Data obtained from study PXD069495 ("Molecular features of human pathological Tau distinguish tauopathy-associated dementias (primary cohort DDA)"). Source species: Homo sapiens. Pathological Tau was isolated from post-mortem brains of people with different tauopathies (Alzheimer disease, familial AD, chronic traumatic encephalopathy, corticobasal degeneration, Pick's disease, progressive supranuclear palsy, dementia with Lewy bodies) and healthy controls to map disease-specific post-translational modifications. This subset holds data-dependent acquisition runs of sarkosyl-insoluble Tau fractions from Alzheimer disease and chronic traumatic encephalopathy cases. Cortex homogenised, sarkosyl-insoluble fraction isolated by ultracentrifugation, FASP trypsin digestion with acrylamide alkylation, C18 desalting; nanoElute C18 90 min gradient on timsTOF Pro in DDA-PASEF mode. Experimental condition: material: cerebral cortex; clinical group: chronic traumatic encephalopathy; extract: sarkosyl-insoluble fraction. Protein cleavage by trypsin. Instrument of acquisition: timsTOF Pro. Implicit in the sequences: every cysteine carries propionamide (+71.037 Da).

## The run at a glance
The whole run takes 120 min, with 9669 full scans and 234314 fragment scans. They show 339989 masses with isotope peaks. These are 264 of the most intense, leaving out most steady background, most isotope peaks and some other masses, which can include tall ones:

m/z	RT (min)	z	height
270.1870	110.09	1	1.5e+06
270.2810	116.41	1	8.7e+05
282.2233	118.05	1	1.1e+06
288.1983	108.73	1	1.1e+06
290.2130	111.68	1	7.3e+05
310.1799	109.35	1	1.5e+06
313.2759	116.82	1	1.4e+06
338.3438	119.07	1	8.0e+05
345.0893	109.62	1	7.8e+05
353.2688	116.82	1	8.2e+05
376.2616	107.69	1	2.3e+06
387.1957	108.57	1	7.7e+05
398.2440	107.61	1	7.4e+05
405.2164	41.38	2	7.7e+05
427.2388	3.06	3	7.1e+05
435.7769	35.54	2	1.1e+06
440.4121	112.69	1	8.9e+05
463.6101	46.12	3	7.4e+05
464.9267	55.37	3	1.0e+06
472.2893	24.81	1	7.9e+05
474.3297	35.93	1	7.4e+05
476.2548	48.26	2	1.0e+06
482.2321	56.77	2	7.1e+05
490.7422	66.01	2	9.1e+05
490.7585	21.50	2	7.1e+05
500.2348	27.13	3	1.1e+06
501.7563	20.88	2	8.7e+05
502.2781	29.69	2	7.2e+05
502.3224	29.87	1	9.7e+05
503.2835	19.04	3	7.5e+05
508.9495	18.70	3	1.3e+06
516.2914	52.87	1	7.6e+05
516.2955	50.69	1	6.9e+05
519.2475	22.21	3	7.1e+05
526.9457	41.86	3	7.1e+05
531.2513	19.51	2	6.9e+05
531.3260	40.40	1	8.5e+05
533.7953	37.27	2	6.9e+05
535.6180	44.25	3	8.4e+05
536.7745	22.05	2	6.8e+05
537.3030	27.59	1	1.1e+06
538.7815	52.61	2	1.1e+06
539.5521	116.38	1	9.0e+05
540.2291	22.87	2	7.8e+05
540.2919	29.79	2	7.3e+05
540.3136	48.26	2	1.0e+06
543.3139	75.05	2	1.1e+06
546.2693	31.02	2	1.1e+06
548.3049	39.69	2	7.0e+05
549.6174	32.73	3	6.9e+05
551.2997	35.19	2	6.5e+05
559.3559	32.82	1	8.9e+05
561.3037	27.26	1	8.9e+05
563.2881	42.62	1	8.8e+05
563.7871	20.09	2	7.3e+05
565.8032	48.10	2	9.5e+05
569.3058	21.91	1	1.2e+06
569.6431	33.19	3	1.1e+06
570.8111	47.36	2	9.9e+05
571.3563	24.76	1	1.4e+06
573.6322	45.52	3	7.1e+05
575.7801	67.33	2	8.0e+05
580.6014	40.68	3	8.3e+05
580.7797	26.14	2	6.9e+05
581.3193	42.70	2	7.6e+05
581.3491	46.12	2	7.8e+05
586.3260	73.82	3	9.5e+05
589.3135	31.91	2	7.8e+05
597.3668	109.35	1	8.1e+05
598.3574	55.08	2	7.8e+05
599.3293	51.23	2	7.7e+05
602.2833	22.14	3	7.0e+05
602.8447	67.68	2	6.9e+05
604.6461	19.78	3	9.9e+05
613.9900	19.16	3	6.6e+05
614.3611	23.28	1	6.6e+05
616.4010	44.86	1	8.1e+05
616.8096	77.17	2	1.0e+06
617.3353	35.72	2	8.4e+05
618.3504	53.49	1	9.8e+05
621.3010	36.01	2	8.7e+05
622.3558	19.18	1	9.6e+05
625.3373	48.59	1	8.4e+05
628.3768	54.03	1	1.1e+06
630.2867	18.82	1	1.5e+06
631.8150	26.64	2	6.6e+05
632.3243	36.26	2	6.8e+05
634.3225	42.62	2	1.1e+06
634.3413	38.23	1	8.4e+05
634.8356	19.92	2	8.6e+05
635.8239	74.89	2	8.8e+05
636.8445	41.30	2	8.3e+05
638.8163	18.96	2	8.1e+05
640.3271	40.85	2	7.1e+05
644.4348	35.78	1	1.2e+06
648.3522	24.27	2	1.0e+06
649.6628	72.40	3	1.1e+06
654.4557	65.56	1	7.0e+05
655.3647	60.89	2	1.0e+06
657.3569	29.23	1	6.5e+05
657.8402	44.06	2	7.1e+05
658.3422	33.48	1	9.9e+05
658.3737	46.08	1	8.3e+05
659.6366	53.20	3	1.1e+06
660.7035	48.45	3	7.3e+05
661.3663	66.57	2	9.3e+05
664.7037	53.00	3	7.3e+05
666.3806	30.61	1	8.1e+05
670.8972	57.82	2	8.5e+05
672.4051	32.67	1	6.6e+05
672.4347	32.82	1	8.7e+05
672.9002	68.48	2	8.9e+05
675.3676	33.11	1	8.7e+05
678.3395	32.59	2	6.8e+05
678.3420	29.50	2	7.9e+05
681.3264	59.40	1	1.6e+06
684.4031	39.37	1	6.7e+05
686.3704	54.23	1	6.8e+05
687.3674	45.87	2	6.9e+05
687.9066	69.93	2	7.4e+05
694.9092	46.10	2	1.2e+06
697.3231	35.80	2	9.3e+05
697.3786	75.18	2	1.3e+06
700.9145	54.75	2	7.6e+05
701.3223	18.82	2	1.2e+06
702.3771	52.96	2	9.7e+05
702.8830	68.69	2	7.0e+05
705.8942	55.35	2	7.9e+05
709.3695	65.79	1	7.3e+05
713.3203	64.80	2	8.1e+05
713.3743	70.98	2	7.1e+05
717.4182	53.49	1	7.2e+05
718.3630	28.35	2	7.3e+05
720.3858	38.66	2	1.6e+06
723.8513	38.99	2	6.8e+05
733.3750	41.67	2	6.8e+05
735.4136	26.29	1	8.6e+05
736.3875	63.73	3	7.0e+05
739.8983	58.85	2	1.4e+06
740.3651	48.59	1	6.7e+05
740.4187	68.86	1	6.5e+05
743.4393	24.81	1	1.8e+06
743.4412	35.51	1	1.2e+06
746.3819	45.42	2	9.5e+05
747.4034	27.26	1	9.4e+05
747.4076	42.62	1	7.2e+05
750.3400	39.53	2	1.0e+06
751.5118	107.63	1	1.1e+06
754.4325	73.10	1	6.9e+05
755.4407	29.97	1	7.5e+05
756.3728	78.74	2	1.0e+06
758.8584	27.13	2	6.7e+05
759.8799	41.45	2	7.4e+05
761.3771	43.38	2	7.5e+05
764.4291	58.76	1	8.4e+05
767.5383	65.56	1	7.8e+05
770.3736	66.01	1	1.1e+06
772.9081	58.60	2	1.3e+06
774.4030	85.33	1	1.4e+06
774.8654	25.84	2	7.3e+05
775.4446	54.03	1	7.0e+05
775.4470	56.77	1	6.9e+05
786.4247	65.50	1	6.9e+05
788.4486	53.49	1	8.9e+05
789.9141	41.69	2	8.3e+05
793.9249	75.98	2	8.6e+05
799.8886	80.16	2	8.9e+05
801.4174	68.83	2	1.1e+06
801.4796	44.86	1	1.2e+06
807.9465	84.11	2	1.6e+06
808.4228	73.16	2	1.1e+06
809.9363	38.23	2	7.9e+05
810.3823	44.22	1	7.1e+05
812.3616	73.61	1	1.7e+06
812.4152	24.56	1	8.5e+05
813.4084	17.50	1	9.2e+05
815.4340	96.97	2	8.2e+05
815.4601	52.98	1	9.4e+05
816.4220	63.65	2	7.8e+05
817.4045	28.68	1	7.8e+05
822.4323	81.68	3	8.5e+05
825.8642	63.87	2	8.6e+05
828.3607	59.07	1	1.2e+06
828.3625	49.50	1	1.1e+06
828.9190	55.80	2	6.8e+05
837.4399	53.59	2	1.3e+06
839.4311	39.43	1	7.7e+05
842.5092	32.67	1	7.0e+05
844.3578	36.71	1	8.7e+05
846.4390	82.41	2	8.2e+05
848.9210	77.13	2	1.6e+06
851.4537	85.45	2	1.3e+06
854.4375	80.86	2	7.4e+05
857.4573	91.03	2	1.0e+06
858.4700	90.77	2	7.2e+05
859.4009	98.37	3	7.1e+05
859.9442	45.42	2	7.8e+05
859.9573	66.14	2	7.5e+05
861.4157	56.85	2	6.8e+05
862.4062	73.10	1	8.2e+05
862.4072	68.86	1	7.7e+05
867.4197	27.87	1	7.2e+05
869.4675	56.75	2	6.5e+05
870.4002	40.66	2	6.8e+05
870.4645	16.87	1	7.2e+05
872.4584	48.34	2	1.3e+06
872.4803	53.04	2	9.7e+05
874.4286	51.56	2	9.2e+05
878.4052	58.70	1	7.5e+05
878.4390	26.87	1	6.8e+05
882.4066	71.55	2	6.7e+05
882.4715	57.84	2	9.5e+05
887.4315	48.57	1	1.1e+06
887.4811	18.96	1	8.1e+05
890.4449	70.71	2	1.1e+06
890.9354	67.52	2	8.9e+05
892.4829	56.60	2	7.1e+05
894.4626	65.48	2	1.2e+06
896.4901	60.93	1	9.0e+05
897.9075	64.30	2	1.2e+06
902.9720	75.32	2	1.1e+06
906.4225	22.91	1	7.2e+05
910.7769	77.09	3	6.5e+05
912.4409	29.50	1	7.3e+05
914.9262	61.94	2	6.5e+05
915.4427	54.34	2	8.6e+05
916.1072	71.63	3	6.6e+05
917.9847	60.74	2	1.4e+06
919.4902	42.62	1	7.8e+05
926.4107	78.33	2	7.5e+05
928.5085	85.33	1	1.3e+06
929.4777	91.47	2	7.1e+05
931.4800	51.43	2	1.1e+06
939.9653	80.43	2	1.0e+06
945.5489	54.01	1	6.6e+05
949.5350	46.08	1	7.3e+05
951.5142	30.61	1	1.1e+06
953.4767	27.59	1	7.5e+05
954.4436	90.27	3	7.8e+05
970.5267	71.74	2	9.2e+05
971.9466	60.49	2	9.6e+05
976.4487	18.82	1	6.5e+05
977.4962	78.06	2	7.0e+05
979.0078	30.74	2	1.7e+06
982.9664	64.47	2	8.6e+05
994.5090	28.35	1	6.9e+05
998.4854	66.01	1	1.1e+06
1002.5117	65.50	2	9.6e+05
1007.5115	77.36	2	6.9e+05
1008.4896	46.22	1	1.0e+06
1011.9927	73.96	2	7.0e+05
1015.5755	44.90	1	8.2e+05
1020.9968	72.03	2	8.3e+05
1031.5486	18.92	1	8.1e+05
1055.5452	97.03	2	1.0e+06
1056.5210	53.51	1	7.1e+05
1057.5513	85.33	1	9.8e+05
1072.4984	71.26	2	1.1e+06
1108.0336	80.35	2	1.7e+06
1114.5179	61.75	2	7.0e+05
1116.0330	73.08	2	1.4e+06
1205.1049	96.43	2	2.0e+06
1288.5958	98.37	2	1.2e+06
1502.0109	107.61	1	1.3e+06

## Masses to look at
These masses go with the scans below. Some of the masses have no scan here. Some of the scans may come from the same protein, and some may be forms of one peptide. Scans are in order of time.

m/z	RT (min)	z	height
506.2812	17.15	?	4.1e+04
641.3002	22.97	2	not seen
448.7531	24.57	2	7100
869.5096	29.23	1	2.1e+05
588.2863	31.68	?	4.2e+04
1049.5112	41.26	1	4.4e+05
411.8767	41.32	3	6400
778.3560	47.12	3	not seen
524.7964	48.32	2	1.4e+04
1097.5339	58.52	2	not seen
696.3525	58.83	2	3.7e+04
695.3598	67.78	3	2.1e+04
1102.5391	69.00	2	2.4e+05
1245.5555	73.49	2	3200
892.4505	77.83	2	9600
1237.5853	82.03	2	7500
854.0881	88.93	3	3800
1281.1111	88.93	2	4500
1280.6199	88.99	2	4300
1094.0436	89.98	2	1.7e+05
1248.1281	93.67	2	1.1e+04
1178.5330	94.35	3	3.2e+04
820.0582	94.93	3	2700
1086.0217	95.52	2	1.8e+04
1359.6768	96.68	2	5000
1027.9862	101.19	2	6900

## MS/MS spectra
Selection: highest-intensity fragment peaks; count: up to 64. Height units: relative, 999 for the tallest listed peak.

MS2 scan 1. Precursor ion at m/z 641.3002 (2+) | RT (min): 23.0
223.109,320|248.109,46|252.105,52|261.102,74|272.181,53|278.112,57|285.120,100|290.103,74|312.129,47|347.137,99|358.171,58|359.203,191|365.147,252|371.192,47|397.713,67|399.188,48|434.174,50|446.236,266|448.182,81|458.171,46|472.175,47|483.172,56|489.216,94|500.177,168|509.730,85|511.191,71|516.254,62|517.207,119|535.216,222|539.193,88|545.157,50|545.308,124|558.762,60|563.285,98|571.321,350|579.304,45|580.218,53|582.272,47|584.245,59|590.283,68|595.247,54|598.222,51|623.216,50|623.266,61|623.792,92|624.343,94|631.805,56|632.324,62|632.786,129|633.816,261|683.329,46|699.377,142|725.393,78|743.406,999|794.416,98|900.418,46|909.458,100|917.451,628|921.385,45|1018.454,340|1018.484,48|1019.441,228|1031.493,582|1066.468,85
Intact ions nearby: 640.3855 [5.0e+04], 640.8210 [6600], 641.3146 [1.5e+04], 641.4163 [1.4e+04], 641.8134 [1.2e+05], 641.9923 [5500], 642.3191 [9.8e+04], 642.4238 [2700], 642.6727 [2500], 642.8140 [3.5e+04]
What each peak is: 359.203 = y3, 446.236 = y4, 545.308 = y5, 743.406 = y7, 917.451 = y8, 1031.493 = y9, 516.254 = y9++, 365.147 = b3, 539.193 = b4, 624.343 = y6-H2O, 725.393 = y7-H2O, 900.418 = y8-NH3, 347.137 = b3-H2O, 623.216 = b5-NH3, 223.109 = a2, 632.786 = p-NH3++, 278.112 = int. YN, 371.192 = int. PVSS
Proposed peptides:
  SYNCTPVSSPR, 0.99

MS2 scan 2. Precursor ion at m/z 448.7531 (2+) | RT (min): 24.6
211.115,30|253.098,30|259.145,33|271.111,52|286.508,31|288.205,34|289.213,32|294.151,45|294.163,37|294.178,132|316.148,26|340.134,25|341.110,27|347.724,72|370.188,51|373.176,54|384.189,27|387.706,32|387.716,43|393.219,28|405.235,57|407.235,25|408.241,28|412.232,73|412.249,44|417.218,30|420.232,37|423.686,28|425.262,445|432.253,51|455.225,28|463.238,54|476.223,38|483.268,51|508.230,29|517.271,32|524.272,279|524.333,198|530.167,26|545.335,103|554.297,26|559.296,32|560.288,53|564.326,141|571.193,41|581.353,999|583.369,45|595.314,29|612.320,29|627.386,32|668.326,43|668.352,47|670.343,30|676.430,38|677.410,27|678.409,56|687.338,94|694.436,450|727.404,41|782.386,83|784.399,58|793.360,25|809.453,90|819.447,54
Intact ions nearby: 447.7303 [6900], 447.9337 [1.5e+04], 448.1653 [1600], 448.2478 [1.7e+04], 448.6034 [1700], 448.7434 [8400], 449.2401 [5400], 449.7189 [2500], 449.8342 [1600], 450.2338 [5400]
What each peak is: 288.205 = y2, 425.262 = y3, 524.333 = y4, 581.353 = y5, 694.436 = y6, 347.724 = y6++, 809.453 = y7, 405.235 = y7++, 316.148 = b3, 373.176 = b4, 408.241 = y3-NH3, 564.326 = y5-NH3, 677.410 = y6-NH3
Proposed peptides:
  SDLGVHLR, 0.99

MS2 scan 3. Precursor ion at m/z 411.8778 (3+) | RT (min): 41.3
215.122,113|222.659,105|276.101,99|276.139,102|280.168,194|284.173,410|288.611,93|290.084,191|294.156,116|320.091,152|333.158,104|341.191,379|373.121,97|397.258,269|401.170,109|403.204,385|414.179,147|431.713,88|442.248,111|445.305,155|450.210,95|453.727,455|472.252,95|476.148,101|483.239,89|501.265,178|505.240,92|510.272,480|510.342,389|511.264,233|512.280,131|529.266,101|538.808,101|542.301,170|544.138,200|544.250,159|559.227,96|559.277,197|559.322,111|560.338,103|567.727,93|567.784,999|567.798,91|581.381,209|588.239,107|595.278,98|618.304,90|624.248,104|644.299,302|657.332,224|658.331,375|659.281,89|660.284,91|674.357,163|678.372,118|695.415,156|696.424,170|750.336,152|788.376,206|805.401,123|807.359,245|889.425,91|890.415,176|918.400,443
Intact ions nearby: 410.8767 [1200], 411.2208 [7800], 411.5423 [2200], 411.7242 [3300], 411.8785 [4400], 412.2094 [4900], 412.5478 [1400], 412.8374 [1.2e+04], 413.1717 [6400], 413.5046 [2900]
What each peak is: 222.659 = y3++, 559.322 = y4, 280.168 = y4++, 674.357 = y5, 805.401 = y6, 403.204 = y6++, 453.727 = y7++, 510.272 = y8++, 567.784 = y9++, 542.301 = y4-NH3, 657.332 = y5-NH3, 788.376 = y6-NH3, 889.425 = y7-NH3, 501.265 = y8-H2O++, 559.277 = y9-NH3++
Proposed peptides:
  VDLTMDDIRR, 0.99

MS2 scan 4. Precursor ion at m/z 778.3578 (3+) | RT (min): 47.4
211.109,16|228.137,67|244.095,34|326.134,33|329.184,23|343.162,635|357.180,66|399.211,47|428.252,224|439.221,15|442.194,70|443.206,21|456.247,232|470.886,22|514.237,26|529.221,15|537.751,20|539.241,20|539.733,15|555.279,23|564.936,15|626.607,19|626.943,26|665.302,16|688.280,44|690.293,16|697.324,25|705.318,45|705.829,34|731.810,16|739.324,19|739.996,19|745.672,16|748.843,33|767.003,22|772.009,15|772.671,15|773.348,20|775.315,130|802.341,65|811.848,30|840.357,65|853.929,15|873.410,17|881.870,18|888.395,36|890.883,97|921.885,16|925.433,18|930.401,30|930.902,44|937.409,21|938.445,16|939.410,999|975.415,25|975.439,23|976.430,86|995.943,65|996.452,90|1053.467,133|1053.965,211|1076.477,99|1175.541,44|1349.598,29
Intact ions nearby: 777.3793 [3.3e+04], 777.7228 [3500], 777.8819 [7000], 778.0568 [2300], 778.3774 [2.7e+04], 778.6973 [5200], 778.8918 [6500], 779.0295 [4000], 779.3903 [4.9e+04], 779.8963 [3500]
What each peak is: 399.211 = y3, 514.237 = y4, 688.280 = y5, 775.315 = y6, 888.395 = y7, 975.439 = y8, 1076.477 = y9, 1175.541 = y10, 1349.598 = y11, 811.848 = y14++, 840.357 = y15++, 890.883 = y16++, 939.410 = y17++, 995.943 = y18++, 1053.467 = y19++, 228.137 = b2, 343.162 = b3, 456.247 = b4, 881.870 = y16-H2O++, 930.401 = y17-H2O++, 930.902 = y17-NH3++, 211.109 = b2-NH3, 326.134 = b3-NH3, 439.221 = b4-NH3, 428.252 = a4, 772.671 = p-NH3+++, 442.194 = int. PTGAD, 996.452 = y18++ M+1, 1053.965 = y19++ M+1
Proposed peptides:
  VQDIPTGADSCVTSLSCDSHR, 0.99

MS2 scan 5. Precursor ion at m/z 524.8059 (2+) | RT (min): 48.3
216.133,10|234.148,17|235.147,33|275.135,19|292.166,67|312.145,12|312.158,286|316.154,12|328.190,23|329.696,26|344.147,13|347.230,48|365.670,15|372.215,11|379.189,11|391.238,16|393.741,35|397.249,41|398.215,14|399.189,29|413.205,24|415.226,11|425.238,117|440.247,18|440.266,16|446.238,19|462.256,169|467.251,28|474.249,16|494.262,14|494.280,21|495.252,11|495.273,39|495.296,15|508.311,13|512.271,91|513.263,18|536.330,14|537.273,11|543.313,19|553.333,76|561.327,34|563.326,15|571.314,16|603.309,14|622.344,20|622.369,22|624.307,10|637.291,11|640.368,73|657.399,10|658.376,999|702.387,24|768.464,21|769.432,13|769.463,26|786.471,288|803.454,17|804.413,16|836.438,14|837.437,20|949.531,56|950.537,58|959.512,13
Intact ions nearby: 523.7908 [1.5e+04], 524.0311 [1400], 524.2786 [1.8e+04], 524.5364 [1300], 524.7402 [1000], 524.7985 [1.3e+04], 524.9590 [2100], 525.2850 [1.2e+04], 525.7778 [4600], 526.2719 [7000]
What each peak is: -
Proposed peptides: no reliable match

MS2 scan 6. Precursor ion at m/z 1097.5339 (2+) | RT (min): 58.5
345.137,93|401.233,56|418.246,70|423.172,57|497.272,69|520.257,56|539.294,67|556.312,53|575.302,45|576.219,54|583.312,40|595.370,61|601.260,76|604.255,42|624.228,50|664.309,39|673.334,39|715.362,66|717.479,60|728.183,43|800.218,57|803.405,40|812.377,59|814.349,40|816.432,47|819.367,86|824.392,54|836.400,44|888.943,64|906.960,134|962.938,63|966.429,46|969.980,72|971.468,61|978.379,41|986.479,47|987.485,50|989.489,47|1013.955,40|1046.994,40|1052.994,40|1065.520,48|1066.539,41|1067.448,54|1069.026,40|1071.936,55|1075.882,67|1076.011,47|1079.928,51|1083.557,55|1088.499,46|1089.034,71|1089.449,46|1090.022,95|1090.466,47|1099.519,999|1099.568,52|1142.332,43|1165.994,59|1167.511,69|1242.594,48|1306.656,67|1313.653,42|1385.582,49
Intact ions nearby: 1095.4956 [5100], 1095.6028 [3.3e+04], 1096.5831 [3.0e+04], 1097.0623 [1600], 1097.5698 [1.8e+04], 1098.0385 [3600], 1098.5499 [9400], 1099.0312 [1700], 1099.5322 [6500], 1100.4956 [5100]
What each peak is: 418.246 = y4, 664.309 = y6, 966.429 = y9, 1306.656 = y12, 987.485 = b9, 1089.034 = p-NH3++
Proposed peptides:
  KACNDATLVQITSNMDSVGR, 0.90

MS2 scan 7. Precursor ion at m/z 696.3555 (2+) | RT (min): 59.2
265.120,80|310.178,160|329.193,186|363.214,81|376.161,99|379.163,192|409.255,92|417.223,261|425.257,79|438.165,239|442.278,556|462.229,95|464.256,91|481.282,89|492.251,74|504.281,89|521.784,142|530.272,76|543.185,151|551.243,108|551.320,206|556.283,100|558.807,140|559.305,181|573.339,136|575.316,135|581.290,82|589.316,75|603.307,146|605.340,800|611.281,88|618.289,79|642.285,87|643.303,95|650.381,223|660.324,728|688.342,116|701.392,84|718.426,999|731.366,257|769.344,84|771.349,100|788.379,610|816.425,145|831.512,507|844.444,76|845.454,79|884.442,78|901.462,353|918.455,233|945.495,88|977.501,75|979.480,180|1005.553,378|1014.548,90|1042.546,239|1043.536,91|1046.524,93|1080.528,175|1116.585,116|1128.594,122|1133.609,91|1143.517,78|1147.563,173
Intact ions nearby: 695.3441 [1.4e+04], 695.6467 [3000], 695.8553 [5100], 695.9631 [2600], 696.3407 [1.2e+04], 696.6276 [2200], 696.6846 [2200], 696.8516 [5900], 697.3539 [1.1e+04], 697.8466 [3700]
What each peak is: 329.193 = y3, 442.278 = y4, 605.340 = y5, 718.426 = y6, 831.512 = y7, 1005.553 = y8, 1133.609 = y9, 425.257 = y4-NH3, 701.392 = y6-NH3, 1116.585 = y9-NH3, 543.185 = b4-H2O, 769.344 = b6-H2O
Proposed peptides:
  EEQCILYLGPR, 0.99

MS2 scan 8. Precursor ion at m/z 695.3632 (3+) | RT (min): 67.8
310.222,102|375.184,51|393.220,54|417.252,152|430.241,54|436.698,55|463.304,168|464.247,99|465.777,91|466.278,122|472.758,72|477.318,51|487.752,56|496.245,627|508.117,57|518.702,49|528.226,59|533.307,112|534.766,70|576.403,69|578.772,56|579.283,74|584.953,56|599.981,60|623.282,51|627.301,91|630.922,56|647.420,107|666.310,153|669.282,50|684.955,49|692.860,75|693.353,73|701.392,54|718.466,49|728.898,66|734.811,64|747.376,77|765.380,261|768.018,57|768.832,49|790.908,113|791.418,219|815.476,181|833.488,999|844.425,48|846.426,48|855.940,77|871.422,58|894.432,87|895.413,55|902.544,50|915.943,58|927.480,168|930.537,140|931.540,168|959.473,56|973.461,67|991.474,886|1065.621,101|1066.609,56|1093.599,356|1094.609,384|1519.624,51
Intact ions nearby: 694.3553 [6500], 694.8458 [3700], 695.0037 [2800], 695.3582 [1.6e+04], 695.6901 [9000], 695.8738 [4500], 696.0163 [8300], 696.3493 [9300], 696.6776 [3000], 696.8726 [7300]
What each peak is: 464.247 = y4, 579.283 = y5, 666.310 = y6, 765.380 = y7, 894.432 = y8, 991.474 = y9, 496.245 = y9++, 463.304 = b4, 647.420 = b6, 718.466 = b7, 833.488 = b8, 417.252 = b8++, 930.537 = b9, 465.777 = b9++, 1093.599 = b10, 747.376 = y7-H2O, 927.480 = y9-CH4SO, 973.461 = y9-H2O, 871.422 = y16-NH3++, 815.476 = b8-H2O, 902.544 = a9, 477.318 = int. LLHL, 528.226 = int. PEVSD, 627.301 = int. PEVSDV, 1094.609 = b10 M+1
Proposed peptides:
  VLLHLAADPYPEVSDVAM(ox)K, 0.99

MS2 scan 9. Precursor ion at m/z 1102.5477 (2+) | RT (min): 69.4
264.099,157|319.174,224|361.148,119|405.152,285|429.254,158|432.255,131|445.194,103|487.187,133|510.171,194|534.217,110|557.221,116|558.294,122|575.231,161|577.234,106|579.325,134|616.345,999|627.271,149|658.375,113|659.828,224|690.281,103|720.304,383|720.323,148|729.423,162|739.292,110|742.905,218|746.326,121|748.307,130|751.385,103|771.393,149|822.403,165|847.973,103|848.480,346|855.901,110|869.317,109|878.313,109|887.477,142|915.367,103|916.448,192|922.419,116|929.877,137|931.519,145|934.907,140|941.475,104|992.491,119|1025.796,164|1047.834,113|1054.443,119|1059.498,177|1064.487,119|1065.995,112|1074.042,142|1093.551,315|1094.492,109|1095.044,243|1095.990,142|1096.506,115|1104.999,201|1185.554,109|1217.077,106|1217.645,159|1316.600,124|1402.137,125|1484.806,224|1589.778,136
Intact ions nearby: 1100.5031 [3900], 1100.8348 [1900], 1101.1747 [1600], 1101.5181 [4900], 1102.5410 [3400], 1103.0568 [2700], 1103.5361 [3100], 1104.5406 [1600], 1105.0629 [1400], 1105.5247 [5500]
What each peak is: 319.174 = y3, 432.255 = y4, 616.345 = y6, 729.423 = y7, 931.519 = y9, 1217.645 = y12, 1484.806 = y15, 742.905 = y15++, 847.973 = y17++, 510.171 = b4, 720.304 = b6, 1093.551 = p-H2O++
Proposed peptides:
  SM(ox)CTPLPVAAQSTTLPSLSGR, 0.90

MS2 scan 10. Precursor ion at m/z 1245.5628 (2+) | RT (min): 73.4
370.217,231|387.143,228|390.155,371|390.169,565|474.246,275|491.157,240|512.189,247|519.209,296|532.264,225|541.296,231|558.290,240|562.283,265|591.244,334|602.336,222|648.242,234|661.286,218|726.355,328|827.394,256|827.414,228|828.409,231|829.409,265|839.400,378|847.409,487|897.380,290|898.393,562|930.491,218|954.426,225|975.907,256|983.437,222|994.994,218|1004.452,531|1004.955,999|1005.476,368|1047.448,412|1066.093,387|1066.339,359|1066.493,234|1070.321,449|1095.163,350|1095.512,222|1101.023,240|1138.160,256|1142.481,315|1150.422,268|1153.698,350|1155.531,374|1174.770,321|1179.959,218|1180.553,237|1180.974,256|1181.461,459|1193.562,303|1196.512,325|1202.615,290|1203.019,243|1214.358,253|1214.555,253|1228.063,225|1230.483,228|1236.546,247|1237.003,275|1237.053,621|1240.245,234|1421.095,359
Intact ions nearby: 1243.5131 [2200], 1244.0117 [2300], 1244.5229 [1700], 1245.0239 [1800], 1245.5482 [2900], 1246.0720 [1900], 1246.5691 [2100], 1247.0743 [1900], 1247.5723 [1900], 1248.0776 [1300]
What each peak is: 839.400 = y6, 1155.531 = y10, 474.246 = b4, 1236.546 = b12, 1066.493 = y9-H2O, 1237.053 = p-NH3++
Proposed peptides:
  VSCLGVTDDGM(ox)AVATGSW(ox)DSFLR, 0.35

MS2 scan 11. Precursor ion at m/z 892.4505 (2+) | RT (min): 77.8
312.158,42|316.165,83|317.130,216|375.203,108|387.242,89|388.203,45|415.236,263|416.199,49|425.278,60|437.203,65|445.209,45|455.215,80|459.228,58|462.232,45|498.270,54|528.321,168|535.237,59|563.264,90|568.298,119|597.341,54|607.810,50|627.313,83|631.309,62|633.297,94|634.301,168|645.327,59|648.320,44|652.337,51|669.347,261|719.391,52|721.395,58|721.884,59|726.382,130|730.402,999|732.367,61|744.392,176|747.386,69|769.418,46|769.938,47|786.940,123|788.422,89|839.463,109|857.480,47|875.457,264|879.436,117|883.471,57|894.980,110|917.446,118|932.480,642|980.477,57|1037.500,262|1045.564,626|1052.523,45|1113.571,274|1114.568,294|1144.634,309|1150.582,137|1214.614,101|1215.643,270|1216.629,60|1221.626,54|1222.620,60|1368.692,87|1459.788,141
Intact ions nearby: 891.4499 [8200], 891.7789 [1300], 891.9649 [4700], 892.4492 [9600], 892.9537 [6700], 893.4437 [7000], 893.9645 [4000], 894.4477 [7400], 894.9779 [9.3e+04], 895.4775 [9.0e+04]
What each peak is: 375.203 = y3, 462.232 = y4, 633.297 = y6, 732.367 = y7, 879.436 = y8, 980.477 = y9, 1037.500 = y10, 1150.582 = y11, 1221.626 = y12, 1368.692 = y13, 317.130 = b3, 416.199 = b4, 563.264 = b5, 634.301 = b6, 747.386 = b7, 1052.523 = b10, 445.209 = y4-NH3, 388.203 = a4, 719.391 = a7, 1222.620 = y12 M+1
Proposed peptides:
  CAAVFALGTFVGNSAER, 0.99
Another precursor seems to contribute: EDPLLTPVPASENPFR (2+), giving 455.215 = b4, 568.298 = b5, 669.347 = b6, 917.446 = y8, 1113.571 = y10, 1214.614 = y11

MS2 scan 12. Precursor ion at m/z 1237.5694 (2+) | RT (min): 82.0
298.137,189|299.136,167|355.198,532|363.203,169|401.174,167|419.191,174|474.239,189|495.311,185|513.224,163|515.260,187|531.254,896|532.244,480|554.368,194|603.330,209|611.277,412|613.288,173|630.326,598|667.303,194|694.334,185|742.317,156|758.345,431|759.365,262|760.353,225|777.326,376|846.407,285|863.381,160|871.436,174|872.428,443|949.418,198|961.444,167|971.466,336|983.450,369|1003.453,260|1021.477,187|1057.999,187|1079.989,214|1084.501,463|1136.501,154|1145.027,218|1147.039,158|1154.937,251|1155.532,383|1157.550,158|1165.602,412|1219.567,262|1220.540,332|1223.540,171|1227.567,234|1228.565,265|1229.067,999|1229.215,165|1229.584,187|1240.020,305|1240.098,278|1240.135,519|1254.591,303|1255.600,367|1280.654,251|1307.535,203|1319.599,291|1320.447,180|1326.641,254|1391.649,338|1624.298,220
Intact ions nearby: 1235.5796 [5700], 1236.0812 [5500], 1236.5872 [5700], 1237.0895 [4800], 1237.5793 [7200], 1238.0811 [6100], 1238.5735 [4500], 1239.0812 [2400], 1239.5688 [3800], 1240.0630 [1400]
What each peak is: 983.450 = y8, 1084.501 = y9, 1155.532 = y10, 1254.591 = y11, 474.239 = b4, 531.254 = b5, 630.326 = b6, 846.407 = b8, 961.444 = b9, 1220.540 = b12, 1319.599 = b13, 863.381 = y16-H2O++, 1228.565 = p-H2O++, 1229.067 = p-NH3++, 1255.600 = y11 M+1
Proposed peptides:
  VSCLGVTDDGMAVATGSW(ox)DSFLR, 0.35

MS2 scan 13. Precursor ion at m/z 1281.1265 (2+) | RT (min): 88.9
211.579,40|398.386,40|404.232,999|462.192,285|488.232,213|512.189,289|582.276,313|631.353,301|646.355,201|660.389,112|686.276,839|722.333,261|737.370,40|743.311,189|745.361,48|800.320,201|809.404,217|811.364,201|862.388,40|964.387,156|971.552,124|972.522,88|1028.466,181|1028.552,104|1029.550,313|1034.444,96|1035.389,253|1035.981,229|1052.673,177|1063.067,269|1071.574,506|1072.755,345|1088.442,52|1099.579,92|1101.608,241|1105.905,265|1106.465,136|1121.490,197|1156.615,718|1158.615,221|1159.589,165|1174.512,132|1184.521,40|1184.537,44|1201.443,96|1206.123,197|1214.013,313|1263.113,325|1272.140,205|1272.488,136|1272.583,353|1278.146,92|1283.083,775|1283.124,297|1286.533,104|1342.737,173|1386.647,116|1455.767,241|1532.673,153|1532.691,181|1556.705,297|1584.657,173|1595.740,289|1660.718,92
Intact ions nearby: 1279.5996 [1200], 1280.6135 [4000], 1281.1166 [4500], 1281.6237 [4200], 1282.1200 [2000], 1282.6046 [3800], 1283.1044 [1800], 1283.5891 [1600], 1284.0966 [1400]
What each peak is: 404.232 = y3, 1028.552 = y10, 1099.579 = y11, 1156.615 = y12, 1342.737 = y14, 1455.767 = y15, 1071.574 = y22++, 1158.615 = y23++, 686.276 = b6, 800.320 = b7, 1034.444 = b9, 1532.691 = b15, 1063.067 = y22-NH3++, 1088.442 = b10-NH3, 1386.647 = b13-H2O, 1272.140 = p-NH3++, 1029.550 = y10 M+1
Proposed peptides:
  EDCPGLNYAALVSGAGPSQAALWAK picked at isotope +1, 0.30

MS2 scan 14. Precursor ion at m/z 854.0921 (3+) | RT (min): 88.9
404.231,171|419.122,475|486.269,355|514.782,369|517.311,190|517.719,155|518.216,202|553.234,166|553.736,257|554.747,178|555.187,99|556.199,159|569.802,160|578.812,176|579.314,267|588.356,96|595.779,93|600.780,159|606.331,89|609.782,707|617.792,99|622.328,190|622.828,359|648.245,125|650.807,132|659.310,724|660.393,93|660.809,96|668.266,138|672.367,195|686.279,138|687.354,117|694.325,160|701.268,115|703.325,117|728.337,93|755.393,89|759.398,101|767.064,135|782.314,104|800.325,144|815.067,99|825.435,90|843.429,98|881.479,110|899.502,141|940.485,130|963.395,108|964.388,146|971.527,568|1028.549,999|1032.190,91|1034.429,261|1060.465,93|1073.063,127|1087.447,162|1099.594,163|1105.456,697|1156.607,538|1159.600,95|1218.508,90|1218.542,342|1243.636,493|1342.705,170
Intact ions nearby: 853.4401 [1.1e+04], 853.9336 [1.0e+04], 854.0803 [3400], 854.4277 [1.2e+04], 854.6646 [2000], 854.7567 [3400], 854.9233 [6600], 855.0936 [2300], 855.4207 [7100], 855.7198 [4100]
What each peak is: 404.231 = y3, 517.311 = y4, 588.356 = y5, 971.527 = y9, 486.269 = y9++, 1028.549 = y10, 514.782 = y10++, 1099.594 = y11, 1156.607 = y12, 578.812 = y12++, 1243.636 = y13, 622.328 = y13++, 1342.705 = y14, 419.122 = b3, 686.279 = b6, 800.325 = b7, 963.395 = b8, 1034.429 = b9, 1105.456 = b10, 1218.542 = b11, 569.802 = y12-H2O++, 755.393 = y16-NH3++, 555.187 = b5-H2O, 668.266 = b6-H2O, 782.314 = b7-H2O, 1087.447 = b10-H2O
Proposed peptides:
  EDCPGLNYAALVSGAGPSQAALWAK, 0.99

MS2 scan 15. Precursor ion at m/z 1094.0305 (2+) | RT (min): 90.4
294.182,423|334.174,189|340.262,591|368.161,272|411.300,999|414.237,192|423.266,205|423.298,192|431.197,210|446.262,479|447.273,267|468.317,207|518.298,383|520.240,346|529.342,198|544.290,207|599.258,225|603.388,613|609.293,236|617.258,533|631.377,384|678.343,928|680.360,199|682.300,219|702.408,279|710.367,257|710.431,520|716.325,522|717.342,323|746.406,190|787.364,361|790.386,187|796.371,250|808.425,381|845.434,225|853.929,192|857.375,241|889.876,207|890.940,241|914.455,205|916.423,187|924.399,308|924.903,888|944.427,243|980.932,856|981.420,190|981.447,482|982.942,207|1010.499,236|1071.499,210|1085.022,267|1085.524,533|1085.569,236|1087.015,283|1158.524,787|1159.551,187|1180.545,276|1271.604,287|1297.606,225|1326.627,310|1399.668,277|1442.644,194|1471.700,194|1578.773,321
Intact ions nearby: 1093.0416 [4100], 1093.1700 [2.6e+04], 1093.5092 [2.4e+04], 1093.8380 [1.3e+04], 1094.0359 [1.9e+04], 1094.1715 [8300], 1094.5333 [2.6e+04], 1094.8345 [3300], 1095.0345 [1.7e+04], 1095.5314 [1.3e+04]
What each peak is: 423.266 = y3, 796.371 = y6, 1071.499 = y8, 1158.524 = y9, 1271.604 = y10, 1399.668 = y11, 617.258 = b5, 716.325 = b6, 787.364 = b7, 599.258 = b5-H2O, 1010.499 = b9-H2O
Proposed peptides:
  EVMQEVAQLSQFDEELYK picked at isotope +1, 0.30

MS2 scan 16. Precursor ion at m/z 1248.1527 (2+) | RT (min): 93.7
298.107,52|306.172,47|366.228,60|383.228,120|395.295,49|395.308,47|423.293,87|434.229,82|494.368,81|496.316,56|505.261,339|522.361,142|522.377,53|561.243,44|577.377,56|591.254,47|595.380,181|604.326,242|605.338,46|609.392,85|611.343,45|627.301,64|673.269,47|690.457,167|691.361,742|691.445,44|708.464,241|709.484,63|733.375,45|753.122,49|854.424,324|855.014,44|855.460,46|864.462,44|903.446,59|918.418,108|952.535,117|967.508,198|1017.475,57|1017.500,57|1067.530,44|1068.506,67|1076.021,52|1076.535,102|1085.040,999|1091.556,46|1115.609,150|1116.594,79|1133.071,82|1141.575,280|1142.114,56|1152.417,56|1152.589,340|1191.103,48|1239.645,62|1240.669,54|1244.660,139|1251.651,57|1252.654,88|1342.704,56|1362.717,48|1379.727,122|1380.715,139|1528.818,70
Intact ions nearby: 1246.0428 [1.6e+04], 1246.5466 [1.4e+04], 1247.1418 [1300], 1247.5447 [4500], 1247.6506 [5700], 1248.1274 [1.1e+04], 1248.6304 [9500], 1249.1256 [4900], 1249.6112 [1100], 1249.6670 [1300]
What each peak is: 434.229 = y4, 505.261 = y5, 604.326 = y6, 691.361 = y7, 854.424 = y8, 967.508 = y9, 1152.589 = y11, 1251.651 = y12, 1379.727 = y13, 1085.040 = y20++, 1141.575 = y21++, 423.293 = b4, 522.361 = b5, 609.392 = b6, 708.464 = b7, 952.535 = b9, 1115.609 = b10, 1342.704 = b12, 1362.717 = y13-NH3, 1076.021 = y20-H2O++, 1076.535 = y20-NH3++, 1133.071 = y21-NH3++, 690.457 = b7-H2O, 494.368 = a5, 383.228 = int. PVSV, 627.301 = int. PVSVDE, 1252.654 = y12 M+1
Proposed peptides:
  VILPVSVDEYQVGQLYSVAEASK picked at isotope +1, 0.90

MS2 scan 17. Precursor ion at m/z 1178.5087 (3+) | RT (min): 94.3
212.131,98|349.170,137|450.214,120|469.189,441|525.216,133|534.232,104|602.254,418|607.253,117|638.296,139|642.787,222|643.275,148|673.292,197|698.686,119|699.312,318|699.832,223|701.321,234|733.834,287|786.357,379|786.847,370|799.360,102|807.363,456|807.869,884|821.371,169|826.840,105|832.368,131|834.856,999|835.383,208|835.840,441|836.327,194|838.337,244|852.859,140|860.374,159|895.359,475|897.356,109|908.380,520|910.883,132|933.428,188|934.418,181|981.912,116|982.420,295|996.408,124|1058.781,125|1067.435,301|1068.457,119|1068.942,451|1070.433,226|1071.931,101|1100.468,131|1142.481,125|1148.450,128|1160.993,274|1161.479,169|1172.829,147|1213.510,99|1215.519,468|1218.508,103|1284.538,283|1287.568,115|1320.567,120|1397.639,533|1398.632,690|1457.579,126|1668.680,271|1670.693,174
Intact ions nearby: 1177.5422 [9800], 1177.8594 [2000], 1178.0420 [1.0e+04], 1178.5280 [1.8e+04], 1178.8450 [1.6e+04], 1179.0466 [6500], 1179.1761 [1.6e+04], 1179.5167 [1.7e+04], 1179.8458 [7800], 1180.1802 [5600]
What each peak is: 349.170 = y2, 450.214 = y3, 838.337 = y7, 895.359 = y8, 996.408 = y9, 1067.435 = y10, 534.232 = y10++, 643.275 = y12++, 1398.632 = y26++, 1670.693 = b15, 525.216 = y10-H2O++, 1172.829 = p-NH3+++
Proposed peptides:
  QS(ph)FTGHVSDINAVSFFPNGYAFATGSDDATCR, 0.35
  QSFT(ph)GHVSDINAVSFFPNGYAFATGSDDATCR, 0.20
  QSFTGHVSDINAVSFFPNGY(ph)AFATGSDDATCR, 0.10
  QSFTGHVS(ph)DINAVSFFPNGYAFATGSDDATCR, 0.05

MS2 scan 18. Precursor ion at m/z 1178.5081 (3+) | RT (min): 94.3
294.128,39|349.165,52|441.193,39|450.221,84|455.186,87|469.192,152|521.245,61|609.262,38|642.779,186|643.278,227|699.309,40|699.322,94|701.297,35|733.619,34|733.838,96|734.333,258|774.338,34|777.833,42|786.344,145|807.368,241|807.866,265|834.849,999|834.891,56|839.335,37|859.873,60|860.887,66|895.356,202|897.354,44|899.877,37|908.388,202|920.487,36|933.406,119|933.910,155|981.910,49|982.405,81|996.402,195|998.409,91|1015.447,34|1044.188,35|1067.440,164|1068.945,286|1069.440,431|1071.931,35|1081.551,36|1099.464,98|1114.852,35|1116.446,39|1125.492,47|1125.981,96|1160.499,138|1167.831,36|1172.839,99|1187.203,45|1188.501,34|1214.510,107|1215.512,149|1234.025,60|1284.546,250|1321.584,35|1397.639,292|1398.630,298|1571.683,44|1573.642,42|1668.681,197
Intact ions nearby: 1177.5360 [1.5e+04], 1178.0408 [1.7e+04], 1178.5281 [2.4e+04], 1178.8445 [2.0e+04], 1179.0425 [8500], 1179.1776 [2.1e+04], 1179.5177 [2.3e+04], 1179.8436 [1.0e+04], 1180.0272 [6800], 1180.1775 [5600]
What each peak is: 349.165 = y2, 521.245 = y4, 895.356 = y8, 996.402 = y9, 1067.440 = y10, 1214.510 = y11, 643.278 = y12++, 1398.630 = y26++, 1160.499 = b21++, 1234.025 = b22++, 1125.492 = y21-H2O++, 1125.981 = y21-NH3++, 1172.839 = p-NH3+++, 1215.512 = y11 M+1
Proposed peptides:
  QS(ph)FTGHVSDINAVSFFPNGYAFATGSDDATCR, 0.25
  QSFTGHVSDINAVS(ph)FFPNGYAFATGSDDATCR, 0.20
  QSFT(ph)GHVSDINAVSFFPNGYAFATGSDDATCR, 0.15
  QSFTGHVS(ph)DINAVSFFPNGYAFATGSDDATCR, 0.15

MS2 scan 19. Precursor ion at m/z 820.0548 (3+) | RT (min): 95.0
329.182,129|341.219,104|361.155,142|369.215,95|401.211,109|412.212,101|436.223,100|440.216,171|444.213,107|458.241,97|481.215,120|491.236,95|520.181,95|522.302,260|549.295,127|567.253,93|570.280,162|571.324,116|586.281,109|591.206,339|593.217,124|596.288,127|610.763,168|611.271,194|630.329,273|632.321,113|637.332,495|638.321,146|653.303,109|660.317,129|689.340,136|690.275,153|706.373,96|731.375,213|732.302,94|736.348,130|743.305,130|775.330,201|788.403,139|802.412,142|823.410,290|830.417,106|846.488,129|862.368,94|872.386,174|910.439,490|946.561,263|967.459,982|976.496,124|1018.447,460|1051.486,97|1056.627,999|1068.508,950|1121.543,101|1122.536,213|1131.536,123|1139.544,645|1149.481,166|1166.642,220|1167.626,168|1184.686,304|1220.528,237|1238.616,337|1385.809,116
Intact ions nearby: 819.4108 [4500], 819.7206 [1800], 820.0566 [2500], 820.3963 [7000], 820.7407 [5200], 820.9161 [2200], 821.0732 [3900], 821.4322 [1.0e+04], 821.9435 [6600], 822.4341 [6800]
What each peak is: 522.302 = y4, 637.332 = y5, 823.410 = y6, 412.212 = y6++, 910.439 = y7, 967.459 = y8, 1068.508 = y9, 1139.544 = y10, 570.280 = y10++, 1238.616 = y11, 361.155 = b3, 630.329 = b6, 731.375 = b7, 1018.447 = b10, 1149.481 = b11, 1220.528 = b12, 1051.486 = y9-NH3, 1121.543 = y10-H2O, 1122.536 = y10-NH3, 329.182 = int. VATG
Proposed peptides:
  VSCLGVTDDGMAVATGSWDSFLR, 0.99

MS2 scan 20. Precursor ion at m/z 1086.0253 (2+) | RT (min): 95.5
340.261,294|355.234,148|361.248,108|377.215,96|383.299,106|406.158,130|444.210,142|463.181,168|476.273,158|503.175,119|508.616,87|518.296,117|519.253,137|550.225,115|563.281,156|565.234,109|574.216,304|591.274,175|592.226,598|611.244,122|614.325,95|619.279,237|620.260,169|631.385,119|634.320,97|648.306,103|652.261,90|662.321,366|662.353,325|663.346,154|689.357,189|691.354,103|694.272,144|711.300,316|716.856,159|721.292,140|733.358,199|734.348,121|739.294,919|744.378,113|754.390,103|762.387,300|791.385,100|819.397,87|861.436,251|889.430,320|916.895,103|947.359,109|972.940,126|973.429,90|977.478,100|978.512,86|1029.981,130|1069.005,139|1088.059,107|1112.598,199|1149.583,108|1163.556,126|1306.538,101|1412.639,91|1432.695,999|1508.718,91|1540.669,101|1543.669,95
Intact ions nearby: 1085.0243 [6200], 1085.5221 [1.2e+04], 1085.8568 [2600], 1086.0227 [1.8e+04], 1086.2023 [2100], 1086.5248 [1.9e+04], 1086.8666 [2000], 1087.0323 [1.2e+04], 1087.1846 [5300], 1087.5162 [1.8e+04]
What each peak is: 361.248 = y3, 476.273 = y4, 662.353 = y5, 1163.556 = y9, 1540.669 = y12, 972.940 = y16++, 340.261 = b3, 631.385 = b6, 861.436 = b8
Proposed peptides:
  LLLAGYDDFNCNVWDTLK, 0.90
Another precursor seems to contribute: EFEDAFPADFIAEGIDQTR (2+), giving 519.253 = y4, 592.226 = b5, 689.357 = y6, 739.294 = b6

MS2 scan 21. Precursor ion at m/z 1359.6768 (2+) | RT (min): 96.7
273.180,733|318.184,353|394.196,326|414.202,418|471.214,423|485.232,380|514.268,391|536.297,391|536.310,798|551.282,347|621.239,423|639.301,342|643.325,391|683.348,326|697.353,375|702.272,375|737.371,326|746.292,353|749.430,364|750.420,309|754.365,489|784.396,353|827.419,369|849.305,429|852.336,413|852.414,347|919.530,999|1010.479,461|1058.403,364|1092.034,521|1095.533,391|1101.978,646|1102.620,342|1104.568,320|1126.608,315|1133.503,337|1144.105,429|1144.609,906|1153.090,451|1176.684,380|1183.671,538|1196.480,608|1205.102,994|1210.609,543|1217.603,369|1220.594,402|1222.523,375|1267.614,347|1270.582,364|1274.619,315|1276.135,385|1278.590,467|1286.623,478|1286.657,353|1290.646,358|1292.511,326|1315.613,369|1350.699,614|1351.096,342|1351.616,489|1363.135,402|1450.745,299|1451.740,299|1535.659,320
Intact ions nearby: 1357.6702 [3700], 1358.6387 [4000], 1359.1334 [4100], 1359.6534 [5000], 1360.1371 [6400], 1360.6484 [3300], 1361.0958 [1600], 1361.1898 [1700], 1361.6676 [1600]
What each peak is: 536.310 = y4, 749.430 = y6, 919.530 = y8, 1176.684 = y11, 1350.699 = y12, 1104.568 = y20++, 1153.090 = y21++, 1274.619 = y23++, 414.202 = b4, 683.348 = b7, 784.396 = b8, 1144.105 = y21-H2O++, 1351.616 = b13-NH3, 1144.609 = y21-H2O++ M+1
Proposed peptides:
  AVENPTATEIQDVCSAVGLNVFLEK, 0.90

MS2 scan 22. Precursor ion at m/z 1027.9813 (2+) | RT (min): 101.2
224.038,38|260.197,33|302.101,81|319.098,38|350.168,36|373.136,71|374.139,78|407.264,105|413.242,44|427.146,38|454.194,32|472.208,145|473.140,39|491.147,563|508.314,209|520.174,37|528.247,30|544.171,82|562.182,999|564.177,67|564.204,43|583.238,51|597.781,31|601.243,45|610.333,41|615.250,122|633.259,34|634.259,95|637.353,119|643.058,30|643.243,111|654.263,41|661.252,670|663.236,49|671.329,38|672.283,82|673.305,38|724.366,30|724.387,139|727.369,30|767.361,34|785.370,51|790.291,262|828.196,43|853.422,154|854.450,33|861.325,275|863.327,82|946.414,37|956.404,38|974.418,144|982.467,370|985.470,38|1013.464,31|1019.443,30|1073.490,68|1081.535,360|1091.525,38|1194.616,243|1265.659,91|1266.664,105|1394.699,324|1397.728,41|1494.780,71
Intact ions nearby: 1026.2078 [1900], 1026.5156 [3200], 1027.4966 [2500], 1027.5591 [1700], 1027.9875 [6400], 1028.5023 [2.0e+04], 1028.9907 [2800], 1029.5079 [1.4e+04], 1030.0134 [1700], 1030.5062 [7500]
What each peak is: 260.197 = y2, 407.264 = y3, 508.314 = y4, 637.353 = y5, 724.387 = y6, 853.422 = y7, 982.467 = y8, 1081.535 = y9, 1194.616 = y10, 1265.659 = y11, 1394.699 = y12, 319.098 = b2, 491.147 = b4, 562.182 = b5, 661.252 = b6, 790.291 = b7, 861.325 = b8, 974.418 = b9, 1073.490 = b10, 427.146 = b4-CH4SO, 473.140 = b4-H2O, 544.171 = b5-H2O, 643.243 = b6-H2O, 956.404 = b9-H2O, 946.414 = a9, 373.136 = int. EGDA, 1266.664 = y11 M+1
Proposed peptides:
  (ac)-M(ox)EGDAVEAIVEESETFIK, 0.99

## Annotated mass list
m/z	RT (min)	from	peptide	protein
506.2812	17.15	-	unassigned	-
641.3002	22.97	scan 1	SYNCTPVSSPR	RPTOR
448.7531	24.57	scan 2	SDLGVHLR	CTCF
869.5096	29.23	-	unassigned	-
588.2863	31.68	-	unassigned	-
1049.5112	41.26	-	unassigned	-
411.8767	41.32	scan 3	VDLTMDDIRR	PITPNA
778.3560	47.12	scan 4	VQDIPTGADSCVTSLSCDSHR	RPTOR
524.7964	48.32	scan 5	unassigned	-
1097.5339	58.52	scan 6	KACNDATLVQITSNMDSVGR	GNB4
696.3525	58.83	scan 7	EEQCILYLGPR	FKBP5
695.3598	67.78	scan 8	VLLHLAADPYPEVSDVAM(ox)K	RPTOR
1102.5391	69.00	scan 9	SM(ox)CTPLPVAAQSTTLPSLSGR	LRRC7
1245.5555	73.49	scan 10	VSCLGVTDDGM(ox)AVATGSW(ox)DSFLR (only a guess)	GNB4, if the peptide is right
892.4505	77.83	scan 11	CAAVFALGTFVGNSAER	RPTOR
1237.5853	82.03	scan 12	VSCLGVTDDGMAVATGSW(ox)DSFLR (only a guess)	GNB4, if the peptide is right
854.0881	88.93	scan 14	EDCPGLNYAALVSGAGPSQAALWAK	QPRT
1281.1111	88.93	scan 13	EDCPGLNYAALVSGAGPSQAALWAK picked at isotope +1 (only a guess)	QPRT, if the peptide is right
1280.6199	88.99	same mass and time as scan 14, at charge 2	EDCPGLNYAALVSGAGPSQAALWAK	QPRT
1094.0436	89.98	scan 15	EVMQEVAQLSQFDEELYK picked at isotope +1 (only a guess)	SARS1, if the peptide is right
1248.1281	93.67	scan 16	VILPVSVDEYQVGQLYSVAEASK picked at isotope +1	PITPNA
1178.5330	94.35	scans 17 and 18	QS(ph)FTGHVSDINAVSFFPNGYAFATGSDDATCR (only a guess)	GNB4, if the peptide is right
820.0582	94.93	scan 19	VSCLGVTDDGMAVATGSWDSFLR	GNB4
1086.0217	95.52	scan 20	LLLAGYDDFNCNVWDTLK	GNB4
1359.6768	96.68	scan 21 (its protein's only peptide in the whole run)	AVENPTATEIQDVCSAVGLNVFLEK	SRP19 (rests on one peptide)
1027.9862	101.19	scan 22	(ac)-M(ox)EGDAVEAIVEESETFIK	CTCF

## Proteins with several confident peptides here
- Scans 1, 4, 8 and 11: 4 peptides of Regulatory-associated protein of mTOR (RPTOR, Q8N122). These scans cover residues 359-369, 617-633, 814-832 and 1158-1178 of its 1335 residues.
- Scans 2 and 22: 2 peptides of Transcriptional repressor CTCF (CTCF, P49711). These scans cover residues 1-18 and 450-457 of its 727 residues.
- Scans 3 and 16: 2 peptides of Phosphatidylinositol transfer protein alpha isoform (PITPNA, Q00169). These scans cover residues 9-31 and 236-245 of its 270 residues.
- Scans 6, 19 and 20: 3 peptides of Guanine nucleotide-binding protein subunit beta-4 (GNB4, Q9HAV0). These scans cover residues 23-42, 284-301 and 315-337 of its 340 residues. Scans 10, 12, 17 and 18 may belong here too.